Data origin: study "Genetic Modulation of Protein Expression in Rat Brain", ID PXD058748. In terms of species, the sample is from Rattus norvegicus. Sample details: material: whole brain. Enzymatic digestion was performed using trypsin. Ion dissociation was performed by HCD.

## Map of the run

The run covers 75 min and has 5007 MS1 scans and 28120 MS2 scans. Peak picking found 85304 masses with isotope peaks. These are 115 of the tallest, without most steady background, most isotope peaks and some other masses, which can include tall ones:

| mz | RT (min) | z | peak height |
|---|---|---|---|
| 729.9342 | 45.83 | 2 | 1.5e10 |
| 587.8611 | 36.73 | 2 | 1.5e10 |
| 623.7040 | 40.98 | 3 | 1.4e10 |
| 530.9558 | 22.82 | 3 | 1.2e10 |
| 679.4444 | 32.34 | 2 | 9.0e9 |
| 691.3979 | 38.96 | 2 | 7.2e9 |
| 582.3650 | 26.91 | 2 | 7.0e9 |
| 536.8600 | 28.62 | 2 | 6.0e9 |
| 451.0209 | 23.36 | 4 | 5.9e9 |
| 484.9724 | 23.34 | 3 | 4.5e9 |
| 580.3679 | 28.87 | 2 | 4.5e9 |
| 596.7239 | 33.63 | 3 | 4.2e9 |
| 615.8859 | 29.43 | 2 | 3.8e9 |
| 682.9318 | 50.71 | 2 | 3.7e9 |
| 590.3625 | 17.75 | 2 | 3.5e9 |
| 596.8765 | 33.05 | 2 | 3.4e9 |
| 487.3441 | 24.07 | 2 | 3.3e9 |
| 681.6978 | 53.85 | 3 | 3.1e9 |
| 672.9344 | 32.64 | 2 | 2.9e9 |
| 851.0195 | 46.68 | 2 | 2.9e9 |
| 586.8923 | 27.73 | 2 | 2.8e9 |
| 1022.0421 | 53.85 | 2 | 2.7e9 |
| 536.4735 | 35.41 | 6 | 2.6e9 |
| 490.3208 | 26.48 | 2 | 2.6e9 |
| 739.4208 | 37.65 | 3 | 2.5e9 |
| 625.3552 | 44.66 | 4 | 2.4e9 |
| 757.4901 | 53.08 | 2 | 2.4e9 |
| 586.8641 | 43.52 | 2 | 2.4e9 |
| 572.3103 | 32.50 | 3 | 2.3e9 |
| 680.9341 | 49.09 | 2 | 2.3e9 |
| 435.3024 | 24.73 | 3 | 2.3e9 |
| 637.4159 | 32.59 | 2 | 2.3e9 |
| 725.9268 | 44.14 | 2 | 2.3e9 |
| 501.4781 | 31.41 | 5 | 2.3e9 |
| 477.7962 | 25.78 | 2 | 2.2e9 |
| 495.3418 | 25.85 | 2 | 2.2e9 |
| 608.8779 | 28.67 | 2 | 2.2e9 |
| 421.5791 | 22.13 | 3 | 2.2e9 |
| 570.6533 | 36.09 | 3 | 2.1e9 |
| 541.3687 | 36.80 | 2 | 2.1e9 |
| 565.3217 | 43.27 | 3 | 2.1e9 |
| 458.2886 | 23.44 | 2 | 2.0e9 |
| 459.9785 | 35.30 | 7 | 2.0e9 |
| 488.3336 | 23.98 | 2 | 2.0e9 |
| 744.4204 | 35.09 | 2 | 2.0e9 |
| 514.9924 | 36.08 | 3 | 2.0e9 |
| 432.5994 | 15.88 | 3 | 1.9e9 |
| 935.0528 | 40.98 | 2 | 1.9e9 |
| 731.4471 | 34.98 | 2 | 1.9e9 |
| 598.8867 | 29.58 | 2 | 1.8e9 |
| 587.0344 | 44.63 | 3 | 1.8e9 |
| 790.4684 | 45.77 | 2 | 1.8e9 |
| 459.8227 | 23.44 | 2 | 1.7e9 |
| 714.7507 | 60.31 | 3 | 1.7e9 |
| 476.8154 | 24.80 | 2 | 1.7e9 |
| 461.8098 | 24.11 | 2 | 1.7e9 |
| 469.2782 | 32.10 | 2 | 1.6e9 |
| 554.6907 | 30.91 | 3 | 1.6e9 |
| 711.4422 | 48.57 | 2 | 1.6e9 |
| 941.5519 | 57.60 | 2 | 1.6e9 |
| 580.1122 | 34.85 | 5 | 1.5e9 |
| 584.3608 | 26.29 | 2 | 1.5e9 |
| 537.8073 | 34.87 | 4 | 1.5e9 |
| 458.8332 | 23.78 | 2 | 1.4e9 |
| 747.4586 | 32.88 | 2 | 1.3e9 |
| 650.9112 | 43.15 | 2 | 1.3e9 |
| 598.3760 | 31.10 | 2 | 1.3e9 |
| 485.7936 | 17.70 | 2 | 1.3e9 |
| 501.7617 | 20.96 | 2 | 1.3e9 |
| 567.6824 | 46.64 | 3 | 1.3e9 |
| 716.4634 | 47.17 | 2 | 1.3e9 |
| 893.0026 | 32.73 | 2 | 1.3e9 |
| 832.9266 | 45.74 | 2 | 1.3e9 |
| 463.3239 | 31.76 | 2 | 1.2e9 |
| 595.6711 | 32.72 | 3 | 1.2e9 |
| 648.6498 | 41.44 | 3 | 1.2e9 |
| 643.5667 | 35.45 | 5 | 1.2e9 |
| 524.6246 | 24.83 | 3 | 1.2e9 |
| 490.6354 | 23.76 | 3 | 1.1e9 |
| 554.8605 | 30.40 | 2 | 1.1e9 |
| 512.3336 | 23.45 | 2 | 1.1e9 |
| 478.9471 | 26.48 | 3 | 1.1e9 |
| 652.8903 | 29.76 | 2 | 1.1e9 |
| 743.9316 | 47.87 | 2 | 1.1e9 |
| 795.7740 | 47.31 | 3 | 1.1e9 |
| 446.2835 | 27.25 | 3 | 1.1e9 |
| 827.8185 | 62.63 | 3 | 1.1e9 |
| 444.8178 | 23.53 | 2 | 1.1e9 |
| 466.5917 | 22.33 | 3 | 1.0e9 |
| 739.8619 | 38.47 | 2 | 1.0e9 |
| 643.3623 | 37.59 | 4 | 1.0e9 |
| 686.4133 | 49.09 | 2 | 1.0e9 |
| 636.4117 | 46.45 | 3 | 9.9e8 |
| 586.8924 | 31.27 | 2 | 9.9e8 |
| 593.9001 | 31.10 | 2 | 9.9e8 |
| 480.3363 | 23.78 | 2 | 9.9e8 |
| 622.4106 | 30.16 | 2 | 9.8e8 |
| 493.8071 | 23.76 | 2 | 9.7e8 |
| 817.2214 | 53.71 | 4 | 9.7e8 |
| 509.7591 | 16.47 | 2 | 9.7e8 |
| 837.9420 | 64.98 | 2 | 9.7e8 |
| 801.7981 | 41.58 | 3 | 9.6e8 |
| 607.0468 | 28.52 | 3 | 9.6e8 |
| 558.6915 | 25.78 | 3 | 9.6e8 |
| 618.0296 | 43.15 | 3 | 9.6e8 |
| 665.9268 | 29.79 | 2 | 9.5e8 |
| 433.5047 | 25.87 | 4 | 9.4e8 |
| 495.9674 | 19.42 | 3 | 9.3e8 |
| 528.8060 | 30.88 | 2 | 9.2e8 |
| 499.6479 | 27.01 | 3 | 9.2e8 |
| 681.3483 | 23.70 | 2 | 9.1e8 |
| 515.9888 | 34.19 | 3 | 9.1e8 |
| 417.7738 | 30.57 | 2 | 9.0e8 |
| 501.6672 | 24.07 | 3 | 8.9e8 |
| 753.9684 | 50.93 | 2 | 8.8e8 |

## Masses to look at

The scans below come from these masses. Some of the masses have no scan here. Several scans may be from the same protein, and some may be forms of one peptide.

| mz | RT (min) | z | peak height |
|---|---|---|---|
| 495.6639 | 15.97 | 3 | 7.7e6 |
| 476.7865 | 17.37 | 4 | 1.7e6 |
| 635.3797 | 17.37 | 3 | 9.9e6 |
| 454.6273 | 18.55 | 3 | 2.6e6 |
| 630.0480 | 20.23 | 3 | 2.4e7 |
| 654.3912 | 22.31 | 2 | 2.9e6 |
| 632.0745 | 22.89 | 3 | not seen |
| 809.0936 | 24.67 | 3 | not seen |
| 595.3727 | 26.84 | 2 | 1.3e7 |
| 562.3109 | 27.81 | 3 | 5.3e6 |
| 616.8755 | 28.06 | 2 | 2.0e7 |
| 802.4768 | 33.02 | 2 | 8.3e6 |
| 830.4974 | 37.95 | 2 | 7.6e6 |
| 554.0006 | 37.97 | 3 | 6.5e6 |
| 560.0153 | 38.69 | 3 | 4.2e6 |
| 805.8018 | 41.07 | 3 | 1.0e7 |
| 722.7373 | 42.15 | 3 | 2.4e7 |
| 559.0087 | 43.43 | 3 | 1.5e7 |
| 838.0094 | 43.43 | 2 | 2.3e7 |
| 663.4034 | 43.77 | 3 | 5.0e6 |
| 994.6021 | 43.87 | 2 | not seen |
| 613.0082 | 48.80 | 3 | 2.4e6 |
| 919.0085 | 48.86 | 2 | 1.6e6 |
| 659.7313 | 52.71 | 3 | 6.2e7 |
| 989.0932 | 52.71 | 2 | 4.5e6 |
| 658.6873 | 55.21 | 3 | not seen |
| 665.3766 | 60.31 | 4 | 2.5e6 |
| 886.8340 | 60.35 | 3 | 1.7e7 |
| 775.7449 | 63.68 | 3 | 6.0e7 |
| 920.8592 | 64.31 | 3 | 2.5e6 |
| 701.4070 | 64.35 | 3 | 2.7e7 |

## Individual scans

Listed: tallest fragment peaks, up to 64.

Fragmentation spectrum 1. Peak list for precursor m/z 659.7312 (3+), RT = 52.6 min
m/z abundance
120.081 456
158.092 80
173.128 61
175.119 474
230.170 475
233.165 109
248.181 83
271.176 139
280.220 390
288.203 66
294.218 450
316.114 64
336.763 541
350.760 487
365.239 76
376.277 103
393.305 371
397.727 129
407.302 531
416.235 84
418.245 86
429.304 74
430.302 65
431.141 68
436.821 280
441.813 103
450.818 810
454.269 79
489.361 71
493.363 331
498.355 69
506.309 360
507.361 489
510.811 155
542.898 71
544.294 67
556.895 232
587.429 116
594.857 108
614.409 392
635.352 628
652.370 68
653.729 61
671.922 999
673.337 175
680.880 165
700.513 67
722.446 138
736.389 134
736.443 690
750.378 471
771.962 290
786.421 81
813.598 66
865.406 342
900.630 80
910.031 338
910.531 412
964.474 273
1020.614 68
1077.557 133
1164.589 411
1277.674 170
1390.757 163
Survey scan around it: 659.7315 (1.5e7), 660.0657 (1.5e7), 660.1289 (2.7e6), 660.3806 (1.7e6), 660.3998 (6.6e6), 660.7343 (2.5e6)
Annotation: 175.119 is y1; 288.203 is y2; 506.309 is y4; 635.352 is y5; 750.378 is y6; 865.406 is y7; 964.474 is y8; 1077.557 is y9; 1164.589 is y10; 1277.674 is y11; 1390.757 is y12; 587.429 is b1; 294.218 is b1^2+; 700.513 is b2; 350.760 is b2^2+; 813.598 is b3; 407.302 is b3^2+; 900.630 is b4; 450.818 is b4^2+; 507.361 is b5^2+; 556.895 is b6^2+; 614.409 is b7^2+; 671.922 is b8^2+; 736.443 is b9^2+; 771.962 is b10^2+; 158.092 is y1-17; 271.176 is y2-17; 418.245 is y3-17; 441.813 is b4-18^2+; 498.355 is b5-18^2+; 653.729 is precursor-18^3+; 316.114 is int DEA; 431.141 is int DDEA; 120.081 is imm F; 230.170 is whole tag
Leading candidate: [TMT6plex]-K[TMT6plex]LLSLVDDEAFIR - secure, 99%

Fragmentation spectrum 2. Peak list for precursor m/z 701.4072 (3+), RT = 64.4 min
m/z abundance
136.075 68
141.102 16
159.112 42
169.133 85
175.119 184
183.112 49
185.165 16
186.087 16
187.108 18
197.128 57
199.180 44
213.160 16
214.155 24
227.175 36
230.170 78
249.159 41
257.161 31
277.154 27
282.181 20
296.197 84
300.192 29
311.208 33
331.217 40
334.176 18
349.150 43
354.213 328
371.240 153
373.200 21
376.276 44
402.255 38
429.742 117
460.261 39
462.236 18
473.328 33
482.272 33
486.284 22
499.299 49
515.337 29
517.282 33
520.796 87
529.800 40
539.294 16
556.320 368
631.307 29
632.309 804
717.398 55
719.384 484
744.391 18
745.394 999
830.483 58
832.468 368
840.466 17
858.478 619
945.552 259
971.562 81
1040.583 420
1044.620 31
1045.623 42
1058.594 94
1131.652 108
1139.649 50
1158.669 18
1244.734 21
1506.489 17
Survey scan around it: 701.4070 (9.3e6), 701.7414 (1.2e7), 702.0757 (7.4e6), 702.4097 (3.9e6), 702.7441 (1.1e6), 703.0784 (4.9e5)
Annotation: 175.119 is y1; 371.240 is y3; 499.299 is y4; 556.320 is y5; 719.384 is y6; 832.468 is y7; 945.552 is y8; 1044.620 is y9; 1131.652 is y10; 1244.734 is y11; 331.217 is b1; 460.261 is b2; 517.282 is b3; 632.309 is b4; 745.394 is b5; 858.478 is b6; 971.562 is b7; 1058.594 is b8; 257.161 is y2-17; 354.213 is y3-17; 482.272 is y4-17; 539.294 is y5-17; 840.466 is b6-18; 1040.583 is b8-18; 1139.649 is b9-18; 717.398 is a5; 830.483 is a6; 159.112 is int SV-28; 169.133 is int PV-28; 185.165 is int VL-28; 186.087 is int GQ; 187.108 is int SV; 197.128 is int PV; 199.180 is int LL-28; 213.160 is int VL; 227.175 is int LL; 249.159 is int LY-28; 277.154 is int LY; 282.181 is int LSV-18; 300.192 is int LSV; 334.176 is int LYG; 349.150 is int YGQ; 462.236 is int LYGQ; 136.075 is imm Y; 230.170 is whole tag
Leading candidate: [TMT6plex]-TEGDLLLSVLLYGQPVR - secure, 99%

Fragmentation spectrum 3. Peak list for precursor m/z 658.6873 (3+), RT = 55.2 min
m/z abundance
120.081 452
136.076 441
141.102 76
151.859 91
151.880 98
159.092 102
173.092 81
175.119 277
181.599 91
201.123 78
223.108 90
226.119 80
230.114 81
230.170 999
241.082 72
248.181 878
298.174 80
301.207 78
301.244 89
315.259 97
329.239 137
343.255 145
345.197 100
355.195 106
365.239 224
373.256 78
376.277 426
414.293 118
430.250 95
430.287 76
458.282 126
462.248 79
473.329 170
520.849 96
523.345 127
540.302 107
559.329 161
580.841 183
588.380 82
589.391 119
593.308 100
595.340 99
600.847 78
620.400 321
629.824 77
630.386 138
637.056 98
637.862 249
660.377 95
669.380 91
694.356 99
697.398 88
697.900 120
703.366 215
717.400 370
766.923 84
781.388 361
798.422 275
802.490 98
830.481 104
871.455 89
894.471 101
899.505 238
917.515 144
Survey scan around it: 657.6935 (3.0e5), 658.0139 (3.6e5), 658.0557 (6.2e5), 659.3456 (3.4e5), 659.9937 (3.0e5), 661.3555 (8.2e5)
Annotation: 175.119 is y1; 593.308 is y5; 694.356 is y6; 781.388 is y7; 894.471 is y8; 343.255 is b1; 559.329 is b3; 660.377 is b4; 717.400 is b5; 830.481 is b6; 917.515 is b7; 899.505 is b7-18; 315.259 is a1; 802.490 is a6; 136.076 is imm Y; 230.170 is whole tag
Leading candidate: [TMT6plex]-ITDTGLSYLSTMSSLR - secure, 98%

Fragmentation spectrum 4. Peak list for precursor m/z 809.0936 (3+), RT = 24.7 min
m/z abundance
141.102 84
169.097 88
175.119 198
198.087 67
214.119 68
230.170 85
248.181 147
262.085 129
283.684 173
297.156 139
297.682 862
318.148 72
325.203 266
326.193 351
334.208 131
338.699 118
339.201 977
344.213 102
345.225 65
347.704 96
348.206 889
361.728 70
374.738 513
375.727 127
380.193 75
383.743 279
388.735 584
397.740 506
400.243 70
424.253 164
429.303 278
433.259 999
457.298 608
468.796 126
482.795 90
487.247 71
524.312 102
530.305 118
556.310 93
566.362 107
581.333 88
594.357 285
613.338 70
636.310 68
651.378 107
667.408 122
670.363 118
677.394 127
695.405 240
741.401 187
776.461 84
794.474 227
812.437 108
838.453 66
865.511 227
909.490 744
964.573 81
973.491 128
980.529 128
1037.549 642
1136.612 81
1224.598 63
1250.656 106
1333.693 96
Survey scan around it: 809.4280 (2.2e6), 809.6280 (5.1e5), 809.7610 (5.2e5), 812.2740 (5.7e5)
Annotation: 175.119 is y1; 345.225 is y3; 530.305 is y5; 973.491 is y10; 487.247 is y10^2+; 344.213 is b2; 457.298 is b3; 594.357 is b4; 297.682 is b4^2+; 695.405 is b5; 348.206 is b5^2+; 794.474 is b6; 397.740 is b6^2+; 865.511 is b7; 433.259 is b7^2+; 964.573 is b8; 482.795 is b8^2+; 556.310 is b9^2+; 613.338 is b10^2+; 670.363 is y7-64; 741.401 is y8-64; 812.437 is y9-64; 909.490 is y10-64; 980.529 is y11-64; 1037.549 is y12-64; 1136.612 is y13-64; 1250.656 is y14-64; 677.394 is b5-18; 339.201 is b5-18^2+; 776.461 is b6-18; 388.735 is b6-18^2+; 424.253 is b7-18^2+; 429.303 is a3; 566.362 is a4; 667.408 is a5; 141.102 is int AP-28; 169.097 is int AP; 214.119 is int NV; 262.085 is int M[Oxidation]N; 297.156 is int GAPA; 318.148 is int AVM[Oxidation]; 230.170 is whole tag
Leading candidate: [TMT6plex]-GGLHTVAVM[Oxidation]NVGAPAAGM[Oxidation]NAAVR - secure, 99%

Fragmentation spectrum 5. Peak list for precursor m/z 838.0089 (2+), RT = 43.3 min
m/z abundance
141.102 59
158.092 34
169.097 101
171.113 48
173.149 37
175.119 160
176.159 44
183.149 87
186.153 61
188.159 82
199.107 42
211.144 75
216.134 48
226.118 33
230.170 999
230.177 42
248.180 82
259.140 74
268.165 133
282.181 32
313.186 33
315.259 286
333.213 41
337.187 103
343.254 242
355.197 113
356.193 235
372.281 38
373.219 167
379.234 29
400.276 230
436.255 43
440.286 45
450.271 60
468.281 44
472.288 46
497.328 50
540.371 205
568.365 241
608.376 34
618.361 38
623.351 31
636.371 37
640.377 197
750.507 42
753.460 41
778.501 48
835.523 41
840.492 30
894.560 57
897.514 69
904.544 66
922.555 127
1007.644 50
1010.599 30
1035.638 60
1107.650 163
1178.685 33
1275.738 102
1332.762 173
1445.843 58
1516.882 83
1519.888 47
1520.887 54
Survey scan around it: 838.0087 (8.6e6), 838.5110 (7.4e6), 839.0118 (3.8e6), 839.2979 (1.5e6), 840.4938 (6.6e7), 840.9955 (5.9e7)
Annotation: 175.119 is y1; 373.219 is y3; 472.288 is y4; 640.377 is y6; 753.460 is y7; 840.492 is y8; 897.514 is y9; 1010.599 is y10; 1107.650 is y11; 1178.685 is y12; 1275.738 is y13; 1332.762 is y14; 343.254 is b1; 400.276 is b2; 497.328 is b3; 568.365 is b4; 778.501 is b6; 835.523 is b7; 922.555 is b8; 1035.638 is b9; 158.092 is y1-17; 259.140 is y2-17; 356.193 is y3-17; 623.351 is y6-17; 904.544 is b8-18; 315.259 is a1; 372.281 is a2; 540.371 is a4; 750.507 is a6; 894.560 is a8; 1007.644 is a9; 141.102 is int PA-28; 169.097 is int PA; 171.113 is int LG; 183.149 is int PL-28; 199.107 is int PT; 211.144 is int PL; 226.118 is int GPA; 268.165 is int PLG; 282.181 is int APL; 355.197 is int PLGS; 379.234 is int PAPL; 436.255 is int PAPLG; 468.281 is int PLGSL; 230.170 is whole tag
Leading candidate: [TMT6plex]-LGPAPLGSLPAVPTR - secure, 99%

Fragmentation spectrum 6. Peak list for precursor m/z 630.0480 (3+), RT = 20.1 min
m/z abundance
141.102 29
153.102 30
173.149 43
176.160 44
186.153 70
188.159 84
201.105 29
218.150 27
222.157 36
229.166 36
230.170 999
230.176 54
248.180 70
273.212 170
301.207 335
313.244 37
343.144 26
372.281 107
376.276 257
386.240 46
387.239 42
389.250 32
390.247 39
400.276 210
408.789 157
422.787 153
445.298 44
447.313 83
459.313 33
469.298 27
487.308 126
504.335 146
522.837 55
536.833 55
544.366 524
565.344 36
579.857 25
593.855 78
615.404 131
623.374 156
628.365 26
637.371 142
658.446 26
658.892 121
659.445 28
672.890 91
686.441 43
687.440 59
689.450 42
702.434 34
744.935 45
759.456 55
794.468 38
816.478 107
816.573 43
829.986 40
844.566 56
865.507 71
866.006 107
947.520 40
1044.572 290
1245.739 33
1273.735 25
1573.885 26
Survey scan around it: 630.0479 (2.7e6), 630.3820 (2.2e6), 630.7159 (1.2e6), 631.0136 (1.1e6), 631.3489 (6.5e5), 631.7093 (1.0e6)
Annotation: 376.276 is y1; 447.313 is y2; 544.366 is y3; 615.404 is y4; 702.434 is y5; 759.456 is y6; 816.478 is y7; 947.520 is y8; 1044.572 is y9; 744.935 is y11^2+; 794.468 is y12^2+; 301.207 is b1; 400.276 is b2; 487.308 is b3; 844.566 is b4; 422.787 is b4^2+; 536.833 is b6^2+; 565.344 is b7^2+; 593.855 is b8^2+; 1273.735 is b9; 637.371 is b9^2+; 672.890 is b10^2+; 469.298 is b3-18; 628.365 is b9-18^2+; 273.212 is a1; 372.281 is a2; 459.313 is a3; 816.573 is a4; 1245.739 is a9; 343.144 is int PMGG; 445.298 is int SK[TMT6plex]; 230.170 is whole tag
Leading candidate: [TMT6plex]-AVSK[TMT6plex]PMGGSAPAK[TMT6plex] - secure, 99%

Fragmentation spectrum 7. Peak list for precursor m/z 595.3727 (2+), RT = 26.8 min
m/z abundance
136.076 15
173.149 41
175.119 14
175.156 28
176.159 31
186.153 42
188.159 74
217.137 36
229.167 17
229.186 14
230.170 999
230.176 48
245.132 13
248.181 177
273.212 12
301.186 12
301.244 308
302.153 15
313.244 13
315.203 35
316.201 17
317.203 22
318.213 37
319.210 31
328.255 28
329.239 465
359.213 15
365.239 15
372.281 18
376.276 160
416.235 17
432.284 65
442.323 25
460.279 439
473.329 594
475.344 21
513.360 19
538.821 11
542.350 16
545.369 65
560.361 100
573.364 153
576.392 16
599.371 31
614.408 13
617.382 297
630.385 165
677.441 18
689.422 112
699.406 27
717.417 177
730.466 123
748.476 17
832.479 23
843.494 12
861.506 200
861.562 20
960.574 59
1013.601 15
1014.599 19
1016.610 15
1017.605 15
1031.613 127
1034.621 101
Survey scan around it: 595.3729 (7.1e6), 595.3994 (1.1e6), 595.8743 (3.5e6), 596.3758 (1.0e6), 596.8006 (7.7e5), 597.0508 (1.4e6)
Annotation: 376.276 is y1; 473.329 is y2; 560.361 is y3; 617.382 is y4; 730.466 is y5; 861.506 is y6; 329.239 is b1; 460.279 is b2; 573.364 is b3; 630.385 is b4; 717.417 is b5; 542.350 is y3-18; 599.371 is y4-18; 843.494 is y6-18; 699.406 is b5-18; 301.244 is a1; 432.284 is a2; 545.369 is a3; 689.422 is a5; 217.137 is int MI-28; 245.132 is int MI; 302.153 is int MIG; 230.170 is whole tag
Leading candidate: [TMT6plex]-VMIGSPK[TMT6plex] - secure, 99%

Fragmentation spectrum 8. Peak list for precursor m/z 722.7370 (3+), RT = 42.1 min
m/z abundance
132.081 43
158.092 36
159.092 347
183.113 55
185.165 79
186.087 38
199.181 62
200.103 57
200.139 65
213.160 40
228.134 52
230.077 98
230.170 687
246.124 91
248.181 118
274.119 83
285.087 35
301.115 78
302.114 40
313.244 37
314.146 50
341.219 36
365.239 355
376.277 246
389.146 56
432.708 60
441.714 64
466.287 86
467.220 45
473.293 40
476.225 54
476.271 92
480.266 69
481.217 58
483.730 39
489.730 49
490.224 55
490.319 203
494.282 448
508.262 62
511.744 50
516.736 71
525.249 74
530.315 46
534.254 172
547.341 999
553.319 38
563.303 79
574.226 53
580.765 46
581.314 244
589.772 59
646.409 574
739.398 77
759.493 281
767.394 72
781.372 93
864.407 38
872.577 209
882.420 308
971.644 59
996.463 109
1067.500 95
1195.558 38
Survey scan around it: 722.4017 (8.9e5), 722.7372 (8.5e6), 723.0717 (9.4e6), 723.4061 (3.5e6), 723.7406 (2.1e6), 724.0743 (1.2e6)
Annotation: 376.277 is y1; 490.319 is y2; 547.341 is y3; 646.409 is y4; 759.493 is y5; 872.577 is y6; 971.644 is y7; 494.282 is b2; 581.314 is b3; 767.394 is b4; 882.420 is b5; 996.463 is b6; 1067.500 is b7; 1195.558 is b8; 473.293 is y2-17; 530.315 is y3-17; 476.271 is b2-18; 563.303 is b3-18; 864.407 is b5-18; 466.287 is a2; 553.319 is a3; 739.398 is a4; 158.092 is int NA-28; 185.165 is int VL-28; 186.087 is int NA; 200.103 is int AQ; 200.139 is int QV-28; 213.160 is int VL; 228.134 is int QV; 230.077 is int DN; 246.124 is int SW-28; 274.119 is int SW; 301.115 is int DNA; 302.114 is int WD; 314.146 is int NAQ; 341.219 is int QVL; 389.146 is int SWD; 159.092 is imm W; 230.170 is whole tag
Leading candidate: [TMT6plex]-TYSWDNAQVLLVGNK[TMT6plex] - uncertain, 50%; [TMT6plex]-TYSWDNAQVILVGNK[TMT6plex] - uncertain, 50%
Mass alone cannot separate the I and L versions.

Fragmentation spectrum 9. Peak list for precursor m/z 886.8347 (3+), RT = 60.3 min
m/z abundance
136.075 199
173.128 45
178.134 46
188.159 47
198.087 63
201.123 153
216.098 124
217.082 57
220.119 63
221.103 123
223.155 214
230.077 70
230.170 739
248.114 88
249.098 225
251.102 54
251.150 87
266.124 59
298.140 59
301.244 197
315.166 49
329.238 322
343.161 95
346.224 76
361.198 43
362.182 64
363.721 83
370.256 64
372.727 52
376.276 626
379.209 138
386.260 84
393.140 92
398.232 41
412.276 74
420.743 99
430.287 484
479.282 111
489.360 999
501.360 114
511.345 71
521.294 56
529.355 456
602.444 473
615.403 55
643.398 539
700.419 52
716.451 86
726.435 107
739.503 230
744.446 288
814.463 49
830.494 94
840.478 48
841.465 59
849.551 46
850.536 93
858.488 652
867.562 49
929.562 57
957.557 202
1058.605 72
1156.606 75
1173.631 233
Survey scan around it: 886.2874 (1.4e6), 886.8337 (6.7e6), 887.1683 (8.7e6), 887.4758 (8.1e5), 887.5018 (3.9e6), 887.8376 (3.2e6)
Annotation: 376.276 is y1; 489.360 is y2; 602.444 is y3; 739.503 is y4; 370.256 is y4^2+; 867.562 is y5; 329.238 is b1; 430.287 is b2; 529.355 is b3; 643.398 is b4; 744.446 is b5; 858.488 is b6; 957.557 is b7; 1058.605 is b8; 1173.631 is b9; 850.536 is y5-17; 412.276 is b2-18; 511.345 is b3-18; 726.435 is b5-18; 840.478 is b6-18; 841.465 is b6-17; 1156.606 is b9-17; 301.244 is a1; 501.360 is a3; 615.403 is a4; 716.451 is a5; 830.494 is a6; 929.562 is a7; 173.128 is int TV-28; 198.087 is int NT-18; 201.123 is int TV; 216.098 is int NT; 217.082 is int TD; 223.155 is int HI-28; 230.077 is int ND; 251.150 is int HI; 266.124 is int QH; 315.166 is int TVN; 343.161 is int DLN; 379.209 is int LQH; 393.140 is int NDY; 136.075 is imm Y; 230.170 is whole tag
Leading candidate: [TMT6plex]-VTVNTNVTDLNDYLQHILK[TMT6plex] - secure, 99%

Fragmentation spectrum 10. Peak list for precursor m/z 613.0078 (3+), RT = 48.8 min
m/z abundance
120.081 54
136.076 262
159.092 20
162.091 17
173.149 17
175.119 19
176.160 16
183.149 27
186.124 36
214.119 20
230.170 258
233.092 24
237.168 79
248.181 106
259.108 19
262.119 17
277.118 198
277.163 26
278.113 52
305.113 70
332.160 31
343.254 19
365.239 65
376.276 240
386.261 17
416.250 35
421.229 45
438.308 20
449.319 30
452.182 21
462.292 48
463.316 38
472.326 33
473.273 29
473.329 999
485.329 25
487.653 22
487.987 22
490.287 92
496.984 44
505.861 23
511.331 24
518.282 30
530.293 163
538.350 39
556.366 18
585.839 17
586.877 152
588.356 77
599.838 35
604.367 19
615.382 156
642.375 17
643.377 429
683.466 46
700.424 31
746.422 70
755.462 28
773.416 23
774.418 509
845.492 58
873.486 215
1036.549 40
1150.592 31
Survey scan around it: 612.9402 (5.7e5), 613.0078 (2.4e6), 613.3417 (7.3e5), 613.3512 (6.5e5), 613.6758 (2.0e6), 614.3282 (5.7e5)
Annotation: 376.276 is y1; 473.329 is y2; 237.168 is y2^2+; 588.356 is y3; 416.250 is b1; 473.273 is b2; 530.293 is b3; 643.377 is b4; 774.418 is b5; 873.486 is b6; 1036.549 is b7; 1150.592 is b8; 615.382 is a4; 746.422 is a5; 845.492 is a6; 186.124 is int NV-28; 214.119 is int NV; 278.113 is int YN; 136.076 is imm Y; 159.092 is imm W; 230.170 is whole tag
Leading candidate: [TMT6plex]-WGGIMVYNVDPK[TMT6plex] - secure, 99%

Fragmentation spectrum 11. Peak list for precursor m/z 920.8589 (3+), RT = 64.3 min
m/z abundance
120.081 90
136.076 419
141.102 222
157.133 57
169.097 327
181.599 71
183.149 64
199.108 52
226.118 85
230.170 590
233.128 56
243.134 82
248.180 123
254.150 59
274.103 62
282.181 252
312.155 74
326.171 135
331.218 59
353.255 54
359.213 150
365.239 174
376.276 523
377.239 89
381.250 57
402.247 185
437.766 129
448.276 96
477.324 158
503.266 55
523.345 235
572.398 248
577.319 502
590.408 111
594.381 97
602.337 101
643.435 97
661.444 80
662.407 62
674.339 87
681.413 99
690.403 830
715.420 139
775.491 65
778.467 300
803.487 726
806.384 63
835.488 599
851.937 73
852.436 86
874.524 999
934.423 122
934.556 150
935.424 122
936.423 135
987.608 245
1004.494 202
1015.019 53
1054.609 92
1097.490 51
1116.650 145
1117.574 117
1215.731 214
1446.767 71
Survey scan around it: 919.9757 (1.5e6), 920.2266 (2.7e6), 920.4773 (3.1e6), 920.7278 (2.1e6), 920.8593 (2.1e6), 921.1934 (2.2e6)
Annotation: 376.276 is y1; 523.345 is y2; 594.381 is y3; 681.413 is y4; 778.467 is y5; 835.488 is y6; 934.556 is y7; 1215.731 is y10; 377.239 is b1; 448.276 is b2; 577.319 is b3; 690.403 is b4; 803.487 is b5; 874.524 is b6; 987.608 is b7; 1116.650 is b8; 1446.767 is b12; 662.407 is a4; 775.491 is a5; 141.102 is int PA-28; 169.097 is int PA; 243.134 is int EL; 254.150 is int GVP; 274.103 is int SEG; 282.181 is int PAL; 381.250 is int VPAL; 120.081 is imm F; 230.170 is whole tag
Leading candidate: [TMT6plex]-FAELLALESEGGVPALVGPSAFK[TMT6plex] - secure, 99%

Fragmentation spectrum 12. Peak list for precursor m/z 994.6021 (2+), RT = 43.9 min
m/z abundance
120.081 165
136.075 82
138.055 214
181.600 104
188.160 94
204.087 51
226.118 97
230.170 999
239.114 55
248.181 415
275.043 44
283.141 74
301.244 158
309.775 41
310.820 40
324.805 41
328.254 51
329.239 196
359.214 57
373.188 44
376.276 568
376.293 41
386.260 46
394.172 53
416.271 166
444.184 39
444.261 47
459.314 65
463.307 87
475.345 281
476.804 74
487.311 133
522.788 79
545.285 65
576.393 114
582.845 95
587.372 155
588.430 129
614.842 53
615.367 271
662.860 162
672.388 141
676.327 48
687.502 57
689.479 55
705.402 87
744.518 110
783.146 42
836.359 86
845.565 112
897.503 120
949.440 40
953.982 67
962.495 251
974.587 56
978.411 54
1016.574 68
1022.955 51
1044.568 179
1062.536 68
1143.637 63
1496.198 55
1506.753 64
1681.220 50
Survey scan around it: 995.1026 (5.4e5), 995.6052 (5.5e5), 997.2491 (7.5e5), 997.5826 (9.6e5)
Annotation: 376.276 is y1; 475.345 is y2; 588.430 is y3; 687.502 is y4; 744.518 is y5; 845.565 is y6; 329.239 is b1; 416.271 is b2; 487.311 is b3; 615.367 is b4; 672.388 is b5; 897.503 is b7; 1044.568 is b8; 1143.637 is b9; 301.244 is a1; 459.314 is a3; 587.372 is a4; 1016.574 is a8; 283.141 is int QGP; 373.188 is int PQF; 120.081 is imm F; 230.170 is whole tag
Leading candidate: [TMT6plex]-VSAQGPQFVTGVIVK[TMT6plex] - secure, 99%

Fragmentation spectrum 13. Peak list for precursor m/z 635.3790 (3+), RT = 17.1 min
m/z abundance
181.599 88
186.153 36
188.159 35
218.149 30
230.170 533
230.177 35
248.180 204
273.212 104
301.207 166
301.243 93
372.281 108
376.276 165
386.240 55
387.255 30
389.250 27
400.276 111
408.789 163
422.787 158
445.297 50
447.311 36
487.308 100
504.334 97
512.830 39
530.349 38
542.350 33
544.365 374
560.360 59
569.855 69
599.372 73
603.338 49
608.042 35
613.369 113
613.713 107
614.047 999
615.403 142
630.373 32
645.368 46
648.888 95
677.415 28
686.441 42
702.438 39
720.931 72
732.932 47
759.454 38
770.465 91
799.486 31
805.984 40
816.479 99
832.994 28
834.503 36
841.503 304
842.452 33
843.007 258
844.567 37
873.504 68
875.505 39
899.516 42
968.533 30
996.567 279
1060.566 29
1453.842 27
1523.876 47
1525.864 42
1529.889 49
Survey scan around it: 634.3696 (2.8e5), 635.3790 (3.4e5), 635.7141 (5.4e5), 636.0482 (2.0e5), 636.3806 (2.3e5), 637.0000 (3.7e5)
Relative to scan 6, this peptide measures about 15.99 Da heavier. The peaks in common include scan 6's b4^2+, y1, y2, y3, y4, y5, y6 and y7. Moved by the same mass, divided by the ion's charge: scan 6's b9^2+ to 645.368, y9 to 1060.566.
Annotation: 376.276 is y1; 447.311 is y2; 544.365 is y3; 615.403 is y4; 702.438 is y5; 759.454 is y6; 816.479 is y7; 1060.566 is y9; 301.207 is b1; 400.276 is b2; 487.308 is b3; 844.567 is b4; 422.787 is b4^2+; 645.368 is b9^2+; 899.516 is y8-64; 996.567 is y9-64; 273.212 is a1; 372.281 is a2; 614.047 is precursor-64^3+; 542.350 is int SK[TMT6plex]P; 230.170 is whole tag
Leading candidate: [TMT6plex]-AVSK[TMT6plex]PM[Oxidation]GGSAPAK[TMT6plex] - secure, 99%

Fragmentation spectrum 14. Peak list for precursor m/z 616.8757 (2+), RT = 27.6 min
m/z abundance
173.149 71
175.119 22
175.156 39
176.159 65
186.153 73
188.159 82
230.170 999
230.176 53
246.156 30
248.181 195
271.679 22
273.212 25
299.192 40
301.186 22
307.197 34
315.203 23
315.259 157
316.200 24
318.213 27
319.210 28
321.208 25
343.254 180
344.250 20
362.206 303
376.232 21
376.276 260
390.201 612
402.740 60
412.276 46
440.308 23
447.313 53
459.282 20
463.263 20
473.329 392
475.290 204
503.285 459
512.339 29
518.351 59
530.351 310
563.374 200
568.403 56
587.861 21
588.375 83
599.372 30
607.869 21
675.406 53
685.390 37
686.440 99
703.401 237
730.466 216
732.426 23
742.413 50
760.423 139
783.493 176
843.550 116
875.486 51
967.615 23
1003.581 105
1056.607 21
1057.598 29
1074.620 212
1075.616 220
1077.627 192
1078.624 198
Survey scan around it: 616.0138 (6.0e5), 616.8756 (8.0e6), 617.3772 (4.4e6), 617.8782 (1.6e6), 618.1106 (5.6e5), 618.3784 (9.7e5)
Annotation: 376.276 is y1; 473.329 is y2; 530.351 is y3; 730.466 is y5; 843.550 is y6; 390.201 is b1; 503.285 is b2; 703.401 is b4; 760.423 is b5; 512.339 is y3-18; 599.372 is y4-18; 685.390 is b4-18; 742.413 is b5-18; 362.206 is a1; 475.290 is a2; 588.375 is a3; 675.406 is a4; 732.426 is a5; 607.869 is precursor-18^2+; 230.170 is whole tag
Leading candidate: [TMT6plex]-C[Carbamidomethyl]LLSGPK[TMT6plex] - probable, 95%

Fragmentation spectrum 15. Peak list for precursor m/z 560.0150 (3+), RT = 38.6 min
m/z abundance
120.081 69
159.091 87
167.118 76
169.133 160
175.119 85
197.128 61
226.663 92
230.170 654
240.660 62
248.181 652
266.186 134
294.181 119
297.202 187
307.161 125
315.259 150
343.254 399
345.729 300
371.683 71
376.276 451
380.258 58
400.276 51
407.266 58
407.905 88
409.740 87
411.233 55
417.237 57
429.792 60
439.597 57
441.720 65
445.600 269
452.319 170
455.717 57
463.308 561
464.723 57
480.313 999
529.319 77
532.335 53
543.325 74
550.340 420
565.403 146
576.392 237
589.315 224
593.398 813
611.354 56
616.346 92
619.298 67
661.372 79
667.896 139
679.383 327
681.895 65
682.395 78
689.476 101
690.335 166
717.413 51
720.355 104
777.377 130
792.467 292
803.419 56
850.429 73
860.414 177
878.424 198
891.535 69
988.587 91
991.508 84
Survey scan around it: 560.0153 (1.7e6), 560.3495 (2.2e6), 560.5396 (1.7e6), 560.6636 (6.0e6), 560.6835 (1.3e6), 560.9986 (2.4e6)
Annotation: 376.276 is y1; 463.308 is y2; 550.340 is y3; 679.383 is y4; 792.467 is y5; 891.535 is y6; 988.587 is y7; 543.325 is y8^2+; 343.254 is b1; 480.313 is b2; 240.660 is b2^2+; 593.398 is b3; 297.202 is b3^2+; 345.729 is b4^2+; 532.335 is y3-18; 661.372 is y4-18; 315.259 is a1; 452.319 is a2; 565.403 is a3; 169.133 is int PV-28; 197.128 is int PV; 294.181 is int PPV; 407.266 is int LPPV; 230.170 is whole tag
Leading candidate: [TMT6plex]-LHLPPVLESSK[TMT6plex] - secure, 99%

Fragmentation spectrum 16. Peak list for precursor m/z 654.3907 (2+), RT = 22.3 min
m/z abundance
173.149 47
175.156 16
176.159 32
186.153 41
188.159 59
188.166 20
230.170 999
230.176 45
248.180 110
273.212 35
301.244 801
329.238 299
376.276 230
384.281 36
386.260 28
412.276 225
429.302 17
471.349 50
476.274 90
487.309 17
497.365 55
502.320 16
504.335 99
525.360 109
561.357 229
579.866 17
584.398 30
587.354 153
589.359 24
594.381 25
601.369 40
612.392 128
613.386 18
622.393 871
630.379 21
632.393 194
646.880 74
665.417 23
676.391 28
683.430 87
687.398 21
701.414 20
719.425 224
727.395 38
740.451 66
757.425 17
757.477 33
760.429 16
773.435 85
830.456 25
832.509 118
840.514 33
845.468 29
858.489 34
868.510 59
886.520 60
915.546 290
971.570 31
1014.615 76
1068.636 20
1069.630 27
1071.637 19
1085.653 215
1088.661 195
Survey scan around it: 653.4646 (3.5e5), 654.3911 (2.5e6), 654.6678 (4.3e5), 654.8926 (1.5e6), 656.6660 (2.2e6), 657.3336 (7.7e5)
Annotation: 376.276 is y1; 504.335 is y2; 561.357 is y3; 632.393 is y4; 719.425 is y5; 832.509 is y6; 329.238 is b1; 476.274 is b2; 589.359 is b3; 676.391 is b4; 487.309 is y2-17; 701.414 is y5-18; 915.546 is y7-64; 412.276 is b2-64; 525.360 is b3-64; 612.392 is b4-64; 683.430 is b5-64; 740.451 is b6-64; 868.510 is b7-64; 301.244 is a1; 622.393 is precursor-64^2+; 230.170 is whole tag
Leading candidate: [TMT6plex]-VM[Oxidation]LSAGQK[TMT6plex] - secure, 99%

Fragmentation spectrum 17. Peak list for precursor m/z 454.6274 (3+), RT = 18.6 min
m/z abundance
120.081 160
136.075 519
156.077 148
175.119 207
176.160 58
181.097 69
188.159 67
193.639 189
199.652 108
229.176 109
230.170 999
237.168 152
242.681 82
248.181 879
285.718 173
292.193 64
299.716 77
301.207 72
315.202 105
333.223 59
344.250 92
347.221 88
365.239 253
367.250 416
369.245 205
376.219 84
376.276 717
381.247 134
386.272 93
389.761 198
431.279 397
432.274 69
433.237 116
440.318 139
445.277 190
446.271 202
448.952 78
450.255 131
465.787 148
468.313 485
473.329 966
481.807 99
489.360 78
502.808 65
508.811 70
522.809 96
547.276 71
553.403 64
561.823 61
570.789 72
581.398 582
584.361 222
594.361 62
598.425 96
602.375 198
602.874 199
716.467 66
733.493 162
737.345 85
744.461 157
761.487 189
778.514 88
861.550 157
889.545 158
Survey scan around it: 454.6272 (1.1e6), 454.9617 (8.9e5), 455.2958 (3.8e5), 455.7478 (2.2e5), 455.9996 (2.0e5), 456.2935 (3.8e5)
Annotation: 376.276 is y1; 473.329 is y2; 237.168 is y2^2+; 386.272 is b1; 193.639 is b1^2+; 598.425 is b3; 299.716 is b3^2+; 761.487 is b4; 381.247 is b4^2+; 889.545 is b5; 445.277 is b5^2+; 584.361 is y3-17; 468.313 is b2-17; 581.398 is b3-17; 744.461 is b4-17; 733.493 is a4; 861.550 is a5; 448.952 is precursor-17^3+; 136.075 is imm Y; 230.170 is whole tag
Leading candidate: [TMT6plex]-RVLYQPK[TMT6plex] - probable, 95%

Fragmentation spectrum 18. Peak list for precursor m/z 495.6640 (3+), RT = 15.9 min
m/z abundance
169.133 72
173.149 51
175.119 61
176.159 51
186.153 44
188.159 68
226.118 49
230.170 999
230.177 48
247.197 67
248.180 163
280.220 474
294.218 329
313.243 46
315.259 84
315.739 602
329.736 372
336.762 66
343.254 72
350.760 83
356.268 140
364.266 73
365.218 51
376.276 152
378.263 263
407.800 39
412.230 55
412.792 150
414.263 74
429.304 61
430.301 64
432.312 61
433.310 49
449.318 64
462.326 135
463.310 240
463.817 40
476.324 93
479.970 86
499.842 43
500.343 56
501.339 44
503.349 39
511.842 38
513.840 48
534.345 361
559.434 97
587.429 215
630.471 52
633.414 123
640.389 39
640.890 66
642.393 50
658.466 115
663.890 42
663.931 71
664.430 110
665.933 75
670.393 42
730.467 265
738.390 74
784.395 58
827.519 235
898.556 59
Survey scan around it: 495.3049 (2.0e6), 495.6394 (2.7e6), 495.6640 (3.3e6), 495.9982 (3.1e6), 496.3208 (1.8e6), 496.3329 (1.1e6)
Annotation: 376.276 is y1; 463.310 is y2; 534.345 is y3; 633.414 is y4; 730.467 is y5; 827.519 is y6; 414.263 is y6^2+; 898.556 is y7; 587.429 is b1; 294.218 is b1^2+; 658.466 is b2; 329.736 is b2^2+; 378.263 is b3^2+; 476.324 is b5^2+; 511.842 is b6^2+; 559.434 is a1; 630.471 is a2; 365.218 is int APPV; 230.170 is whole tag
Leading candidate: [TMT6plex]-K[TMT6plex]APPVASK[TMT6plex] - secure, 99%

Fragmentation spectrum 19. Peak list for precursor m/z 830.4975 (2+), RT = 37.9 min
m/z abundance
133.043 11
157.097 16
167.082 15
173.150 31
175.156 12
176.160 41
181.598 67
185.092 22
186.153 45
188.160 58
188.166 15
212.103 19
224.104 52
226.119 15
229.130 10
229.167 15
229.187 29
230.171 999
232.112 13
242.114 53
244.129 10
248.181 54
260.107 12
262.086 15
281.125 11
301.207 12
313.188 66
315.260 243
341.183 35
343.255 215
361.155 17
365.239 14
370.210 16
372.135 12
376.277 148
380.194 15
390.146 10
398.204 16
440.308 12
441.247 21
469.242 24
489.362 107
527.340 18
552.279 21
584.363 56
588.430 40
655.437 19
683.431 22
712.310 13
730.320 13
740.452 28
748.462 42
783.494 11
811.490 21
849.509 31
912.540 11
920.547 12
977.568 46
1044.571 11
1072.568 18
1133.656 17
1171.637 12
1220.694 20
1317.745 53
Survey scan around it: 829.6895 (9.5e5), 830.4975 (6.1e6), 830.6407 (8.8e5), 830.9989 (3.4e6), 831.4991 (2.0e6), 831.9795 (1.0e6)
Annotation: 376.277 is y1; 489.362 is y2; 588.430 is y3; 748.462 is y4; 849.509 is y5; 920.547 is y6; 977.568 is y7; 1133.656 is y9; 1220.694 is y10; 1317.745 is y11; 343.255 is b1; 440.308 is b2; 527.340 is b3; 584.363 is b4; 683.431 is b5; 740.452 is b6; 811.490 is b7; 912.540 is b8; 1072.568 is b9; 1171.637 is b10; 315.260 is a1; 655.437 is a5; 783.494 is a7; 1044.571 is a9; 224.104 is int PSG-18; 226.119 is int SGV-18; 242.114 is int PSG; 244.129 is int SGV; 341.183 is int PSGV; 361.155 is int TC[Carbamidomethyl]V; 390.146 is int GATC[Carbamidomethyl]; 398.204 is int PSGVG; 469.242 is int PSGVGA; 133.043 is imm C(cam); 230.171 is whole tag
Leading candidate: [TMT6plex]-LPSGVGATC[Carbamidomethyl]VLK[TMT6plex] - secure, 99%

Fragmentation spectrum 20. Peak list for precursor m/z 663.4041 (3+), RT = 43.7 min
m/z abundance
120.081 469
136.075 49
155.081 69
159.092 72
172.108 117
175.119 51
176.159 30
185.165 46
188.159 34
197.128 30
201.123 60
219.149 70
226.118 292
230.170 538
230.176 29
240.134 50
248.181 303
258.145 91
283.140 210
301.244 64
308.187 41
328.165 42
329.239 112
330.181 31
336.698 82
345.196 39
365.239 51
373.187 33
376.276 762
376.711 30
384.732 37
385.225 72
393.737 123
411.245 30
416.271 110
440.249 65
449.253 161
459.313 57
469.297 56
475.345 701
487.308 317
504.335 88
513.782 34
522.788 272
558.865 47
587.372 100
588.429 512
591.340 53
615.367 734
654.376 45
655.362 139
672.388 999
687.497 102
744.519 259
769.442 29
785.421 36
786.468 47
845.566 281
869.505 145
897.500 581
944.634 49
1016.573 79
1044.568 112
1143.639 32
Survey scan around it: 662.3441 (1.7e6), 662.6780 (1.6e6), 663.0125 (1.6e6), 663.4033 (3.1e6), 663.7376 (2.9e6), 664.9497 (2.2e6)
The same neutral mass as scan 12, in a different charge state and at about the same time. Shared peaks include that scan's b8, b9, y1, y2, y3, y4, y5 and y6.
Annotation: 376.276 is y1; 475.345 is y2; 588.429 is y3; 687.497 is y4; 744.519 is y5; 845.566 is y6; 944.634 is y7; 329.239 is b1; 416.271 is b2; 487.308 is b3; 615.367 is b4; 672.388 is b5; 769.442 is b6; 897.500 is b7; 1044.568 is b8; 1143.639 is b9; 469.297 is b3-18; 654.376 is b5-18; 655.362 is b5-17; 301.244 is a1; 459.313 is a3; 587.372 is a4; 869.505 is a7; 1016.573 is a8; 155.081 is int GP; 201.123 is int VT; 226.118 is int PQ; 240.134 is int VTG-18; 258.145 is int VTG; 283.140 is int QGP; 373.187 is int PQF; 120.081 is imm F; 230.170 is whole tag
Leading candidate: [TMT6plex]-VSAQGPQFVTGVIVK[TMT6plex] - secure, 99%

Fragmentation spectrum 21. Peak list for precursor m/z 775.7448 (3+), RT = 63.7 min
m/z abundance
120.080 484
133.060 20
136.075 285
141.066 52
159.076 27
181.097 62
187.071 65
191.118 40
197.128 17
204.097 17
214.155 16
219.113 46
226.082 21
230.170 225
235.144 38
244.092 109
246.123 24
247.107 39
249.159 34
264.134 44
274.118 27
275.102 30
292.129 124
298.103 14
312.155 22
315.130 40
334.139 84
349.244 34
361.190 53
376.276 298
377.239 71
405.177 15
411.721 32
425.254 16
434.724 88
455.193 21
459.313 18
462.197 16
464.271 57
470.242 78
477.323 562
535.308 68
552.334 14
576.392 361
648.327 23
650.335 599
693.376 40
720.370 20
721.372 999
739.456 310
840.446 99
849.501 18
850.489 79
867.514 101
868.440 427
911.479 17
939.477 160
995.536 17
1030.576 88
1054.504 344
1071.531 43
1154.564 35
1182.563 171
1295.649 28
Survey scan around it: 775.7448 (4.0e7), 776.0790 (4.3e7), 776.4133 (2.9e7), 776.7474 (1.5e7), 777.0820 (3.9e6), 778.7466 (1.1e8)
Annotation: 376.276 is y1; 477.323 is y2; 576.392 is y3; 739.456 is y4; 867.514 is y5; 1030.576 is y6; 377.239 is b1; 464.271 is b2; 535.308 is b3; 650.335 is b4; 721.372 is b5; 868.440 is b6; 939.477 is b7; 1054.504 is b8; 1182.563 is b9; 1295.649 is b10; 459.313 is y2-18; 849.501 is y5-18; 850.489 is y5-17; 425.254 is y5-18^2+; 349.244 is a1; 693.376 is a5; 840.446 is a6; 911.479 is a7; 1154.564 is a9; 141.066 is int SA-18; 159.076 is int SA; 187.071 is int AD; 191.118 is int AF-28; 219.113 is int AF; 244.092 is int DQ; 264.134 is int YQ-28; 292.129 is int YQ; 315.130 is int ADQ; 334.139 is int DAF; 405.177 is int ADAF; 455.193 is int YQY; 462.197 is int FADQ; 120.080 is imm F; 136.075 is imm Y; 230.170 is whole tag
Leading candidate: [TMT6plex]-FSADAFADQLYQYVTK[TMT6plex] - secure, 99%

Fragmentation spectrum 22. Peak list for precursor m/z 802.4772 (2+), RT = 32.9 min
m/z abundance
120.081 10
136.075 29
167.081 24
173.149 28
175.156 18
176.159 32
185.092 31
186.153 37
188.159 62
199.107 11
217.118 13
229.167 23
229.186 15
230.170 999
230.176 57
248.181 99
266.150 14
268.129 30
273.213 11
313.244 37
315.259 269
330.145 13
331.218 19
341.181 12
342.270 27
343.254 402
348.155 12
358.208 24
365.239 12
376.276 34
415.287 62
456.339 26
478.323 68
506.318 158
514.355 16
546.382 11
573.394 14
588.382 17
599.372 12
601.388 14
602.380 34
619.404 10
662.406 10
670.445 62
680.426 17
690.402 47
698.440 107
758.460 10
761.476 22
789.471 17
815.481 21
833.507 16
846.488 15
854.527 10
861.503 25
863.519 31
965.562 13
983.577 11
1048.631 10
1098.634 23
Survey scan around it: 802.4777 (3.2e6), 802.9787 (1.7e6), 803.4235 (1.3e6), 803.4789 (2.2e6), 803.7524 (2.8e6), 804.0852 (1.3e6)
Annotation: 217.118 is y2; 758.460 is y5; 815.481 is y6; 1098.634 is y9; 343.254 is b1; 506.318 is b2; 690.402 is b4; 789.471 is b5; 846.488 is b6; 602.380 is b7^2+; 199.107 is y2-18; 983.577 is y8-18; 315.259 is a1; 478.323 is a2; 662.406 is a4; 761.476 is a5; 330.145 is int YPS-18; 341.181 is int PSVG; 348.155 is int YPS; 514.355 is int VGK[TMT6plex]; 599.372 is int GK[TMT6plex]PS; 601.388 is int SVGK[TMT6plex]; 698.440 is int PSVGK[TMT6plex]; 136.075 is imm Y; 230.170 is whole tag
Leading candidate: [TMT6plex]-LYPSVGK[TMT6plex]PSTP - secure, 99%

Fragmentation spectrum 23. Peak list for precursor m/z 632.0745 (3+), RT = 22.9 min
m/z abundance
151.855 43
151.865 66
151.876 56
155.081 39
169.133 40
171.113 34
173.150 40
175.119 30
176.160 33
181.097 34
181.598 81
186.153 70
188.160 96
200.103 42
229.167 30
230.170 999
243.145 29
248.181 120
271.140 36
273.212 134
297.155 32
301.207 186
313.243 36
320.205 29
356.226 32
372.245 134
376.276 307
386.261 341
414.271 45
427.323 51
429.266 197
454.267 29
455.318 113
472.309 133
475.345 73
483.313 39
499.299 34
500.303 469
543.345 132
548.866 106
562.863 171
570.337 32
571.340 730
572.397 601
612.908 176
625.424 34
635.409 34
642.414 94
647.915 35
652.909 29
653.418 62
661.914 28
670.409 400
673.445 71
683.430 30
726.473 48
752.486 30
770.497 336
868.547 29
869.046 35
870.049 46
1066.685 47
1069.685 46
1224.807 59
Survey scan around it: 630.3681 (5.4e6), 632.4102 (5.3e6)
Annotation: 376.276 is y1; 475.345 is y2; 572.397 is y3; 673.445 is y4; 770.497 is y5; 1224.807 is y7; 612.908 is y7^2+; 301.207 is b1; 372.245 is b2; 429.266 is b3; 500.303 is b4; 571.340 is b5; 670.409 is b6; 562.863 is b8^2+; 661.914 is b10^2+; 752.486 is y5-18; 652.909 is b10-18^2+; 273.212 is a1; 472.309 is a4; 543.345 is a5; 642.414 is a6; 171.113 is int AV; 200.103 is int AGA; 271.140 is int AGAA; 427.323 is int PK[TMT6plex]-28; 455.318 is int PK[TMT6plex]; 625.424 is int AVPK[TMT6plex]; 653.418 is int PK[TMT6plex]PT; 230.170 is whole tag
Leading candidate: [TMT6plex]-AAGAAVPK[TMT6plex]PTPVK[TMT6plex] - secure, 99%

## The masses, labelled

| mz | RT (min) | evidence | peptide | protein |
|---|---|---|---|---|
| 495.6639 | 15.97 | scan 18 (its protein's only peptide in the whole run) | [TMT6plex]-K[TMT6plex]APPVASK[TMT6plex] | Epb41l1 (or a close relative) (rests on one peptide) |
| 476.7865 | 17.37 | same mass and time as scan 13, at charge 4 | [TMT6plex]-AVSK[TMT6plex]PM[Oxidation]GGSAPAK[TMT6plex] | Ckap5 |
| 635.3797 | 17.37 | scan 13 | [TMT6plex]-AVSK[TMT6plex]PM[Oxidation]GGSAPAK[TMT6plex] | Ckap5 |
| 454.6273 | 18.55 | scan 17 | [TMT6plex]-RVLYQPK[TMT6plex] | Fbxl16 |
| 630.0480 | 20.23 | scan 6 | [TMT6plex]-AVSK[TMT6plex]PMGGSAPAK[TMT6plex] | Ckap5 |
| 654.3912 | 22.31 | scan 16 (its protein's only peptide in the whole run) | [TMT6plex]-VM[Oxidation]LSAGQK[TMT6plex] | Tns1 (rests on one peptide) |
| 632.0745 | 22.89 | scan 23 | [TMT6plex]-AAGAAVPK[TMT6plex]PTPVK[TMT6plex] | Nolc1 |
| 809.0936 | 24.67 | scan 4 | [TMT6plex]-GGLHTVAVM[Oxidation]NVGAPAAGM[Oxidation]NAAVR | Pfkm |
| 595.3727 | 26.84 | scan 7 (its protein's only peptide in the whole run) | [TMT6plex]-VMIGSPK[TMT6plex] | Tns3 (rests on one peptide) |
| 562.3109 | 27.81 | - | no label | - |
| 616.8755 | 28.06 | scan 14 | [TMT6plex]-C[Carbamidomethyl]LLSGPK[TMT6plex] | Pigs |
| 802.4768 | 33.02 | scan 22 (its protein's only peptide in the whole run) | [TMT6plex]-LYPSVGK[TMT6plex]PSTP | Mtfp1 (rests on one peptide) |
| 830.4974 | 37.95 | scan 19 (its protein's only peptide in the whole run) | [TMT6plex]-LPSGVGATC[Carbamidomethyl]VLK[TMT6plex] | Abca2 (rests on one peptide) |
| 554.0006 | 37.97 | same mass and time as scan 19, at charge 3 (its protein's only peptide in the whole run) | [TMT6plex]-LPSGVGATC[Carbamidomethyl]VLK[TMT6plex] | Abca2 (rests on one peptide) |
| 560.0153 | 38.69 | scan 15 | [TMT6plex]-LHLPPVLESSK[TMT6plex] | Fam171a1 |
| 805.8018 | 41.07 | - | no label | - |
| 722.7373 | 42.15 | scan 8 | [TMT6plex]-TYSWDNAQVLLVGNK[TMT6plex] (I or L uncertain) | Rab3a (or a close relative) |
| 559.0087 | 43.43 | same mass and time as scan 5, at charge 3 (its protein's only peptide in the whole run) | [TMT6plex]-LGPAPLGSLPAVPTR | Renbp (rests on one peptide) |
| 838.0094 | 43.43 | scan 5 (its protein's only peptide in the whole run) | [TMT6plex]-LGPAPLGSLPAVPTR | Renbp (rests on one peptide) |
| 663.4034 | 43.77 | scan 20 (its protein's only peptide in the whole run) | [TMT6plex]-VSAQGPQFVTGVIVK[TMT6plex] | Larp7 (rests on one peptide) |
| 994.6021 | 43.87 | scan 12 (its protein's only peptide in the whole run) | [TMT6plex]-VSAQGPQFVTGVIVK[TMT6plex] | Larp7 (rests on one peptide) |
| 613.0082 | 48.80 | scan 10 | [TMT6plex]-WGGIMVYNVDPK[TMT6plex] | Pigs |
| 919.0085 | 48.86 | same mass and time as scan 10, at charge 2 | [TMT6plex]-WGGIMVYNVDPK[TMT6plex] | Pigs |
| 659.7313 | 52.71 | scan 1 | [TMT6plex]-K[TMT6plex]LLSLVDDEAFIR | Pygb |
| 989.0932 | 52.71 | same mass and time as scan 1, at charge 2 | [TMT6plex]-K[TMT6plex]LLSLVDDEAFIR | Pygb |
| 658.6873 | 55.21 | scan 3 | [TMT6plex]-ITDTGLSYLSTMSSLR | Fbxl16 |
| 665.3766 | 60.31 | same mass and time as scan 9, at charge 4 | [TMT6plex]-VTVNTNVTDLNDYLQHILK[TMT6plex] | Copb1 |
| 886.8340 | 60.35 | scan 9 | [TMT6plex]-VTVNTNVTDLNDYLQHILK[TMT6plex] | Copb1 |
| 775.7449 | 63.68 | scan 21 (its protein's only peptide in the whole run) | [TMT6plex]-FSADAFADQLYQYVTK[TMT6plex] | Alg2 (rests on one peptide) |
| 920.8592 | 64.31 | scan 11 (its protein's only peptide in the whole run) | [TMT6plex]-FAELLALESEGGVPALVGPSAFK[TMT6plex] | Unc5a (rests on one peptide) |
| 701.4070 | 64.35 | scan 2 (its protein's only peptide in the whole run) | [TMT6plex]-TEGDLLLSVLLYGQPVR | Trim3 (rests on one peptide) |

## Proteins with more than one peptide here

- Scans 3 and 17: 2 peptides of F-box/LRR-repeat protein 16 (Fbxl16, Q5MJ12). These scans cover residues 126-132 and 385-400 of its 479 residues.
- Scans 10 and 14: 2 peptides of GPI-anchor transamidase component PIGS (Pigs, Q5XI31). These scans cover residues 356-367 and 408-414 of its 555 residues.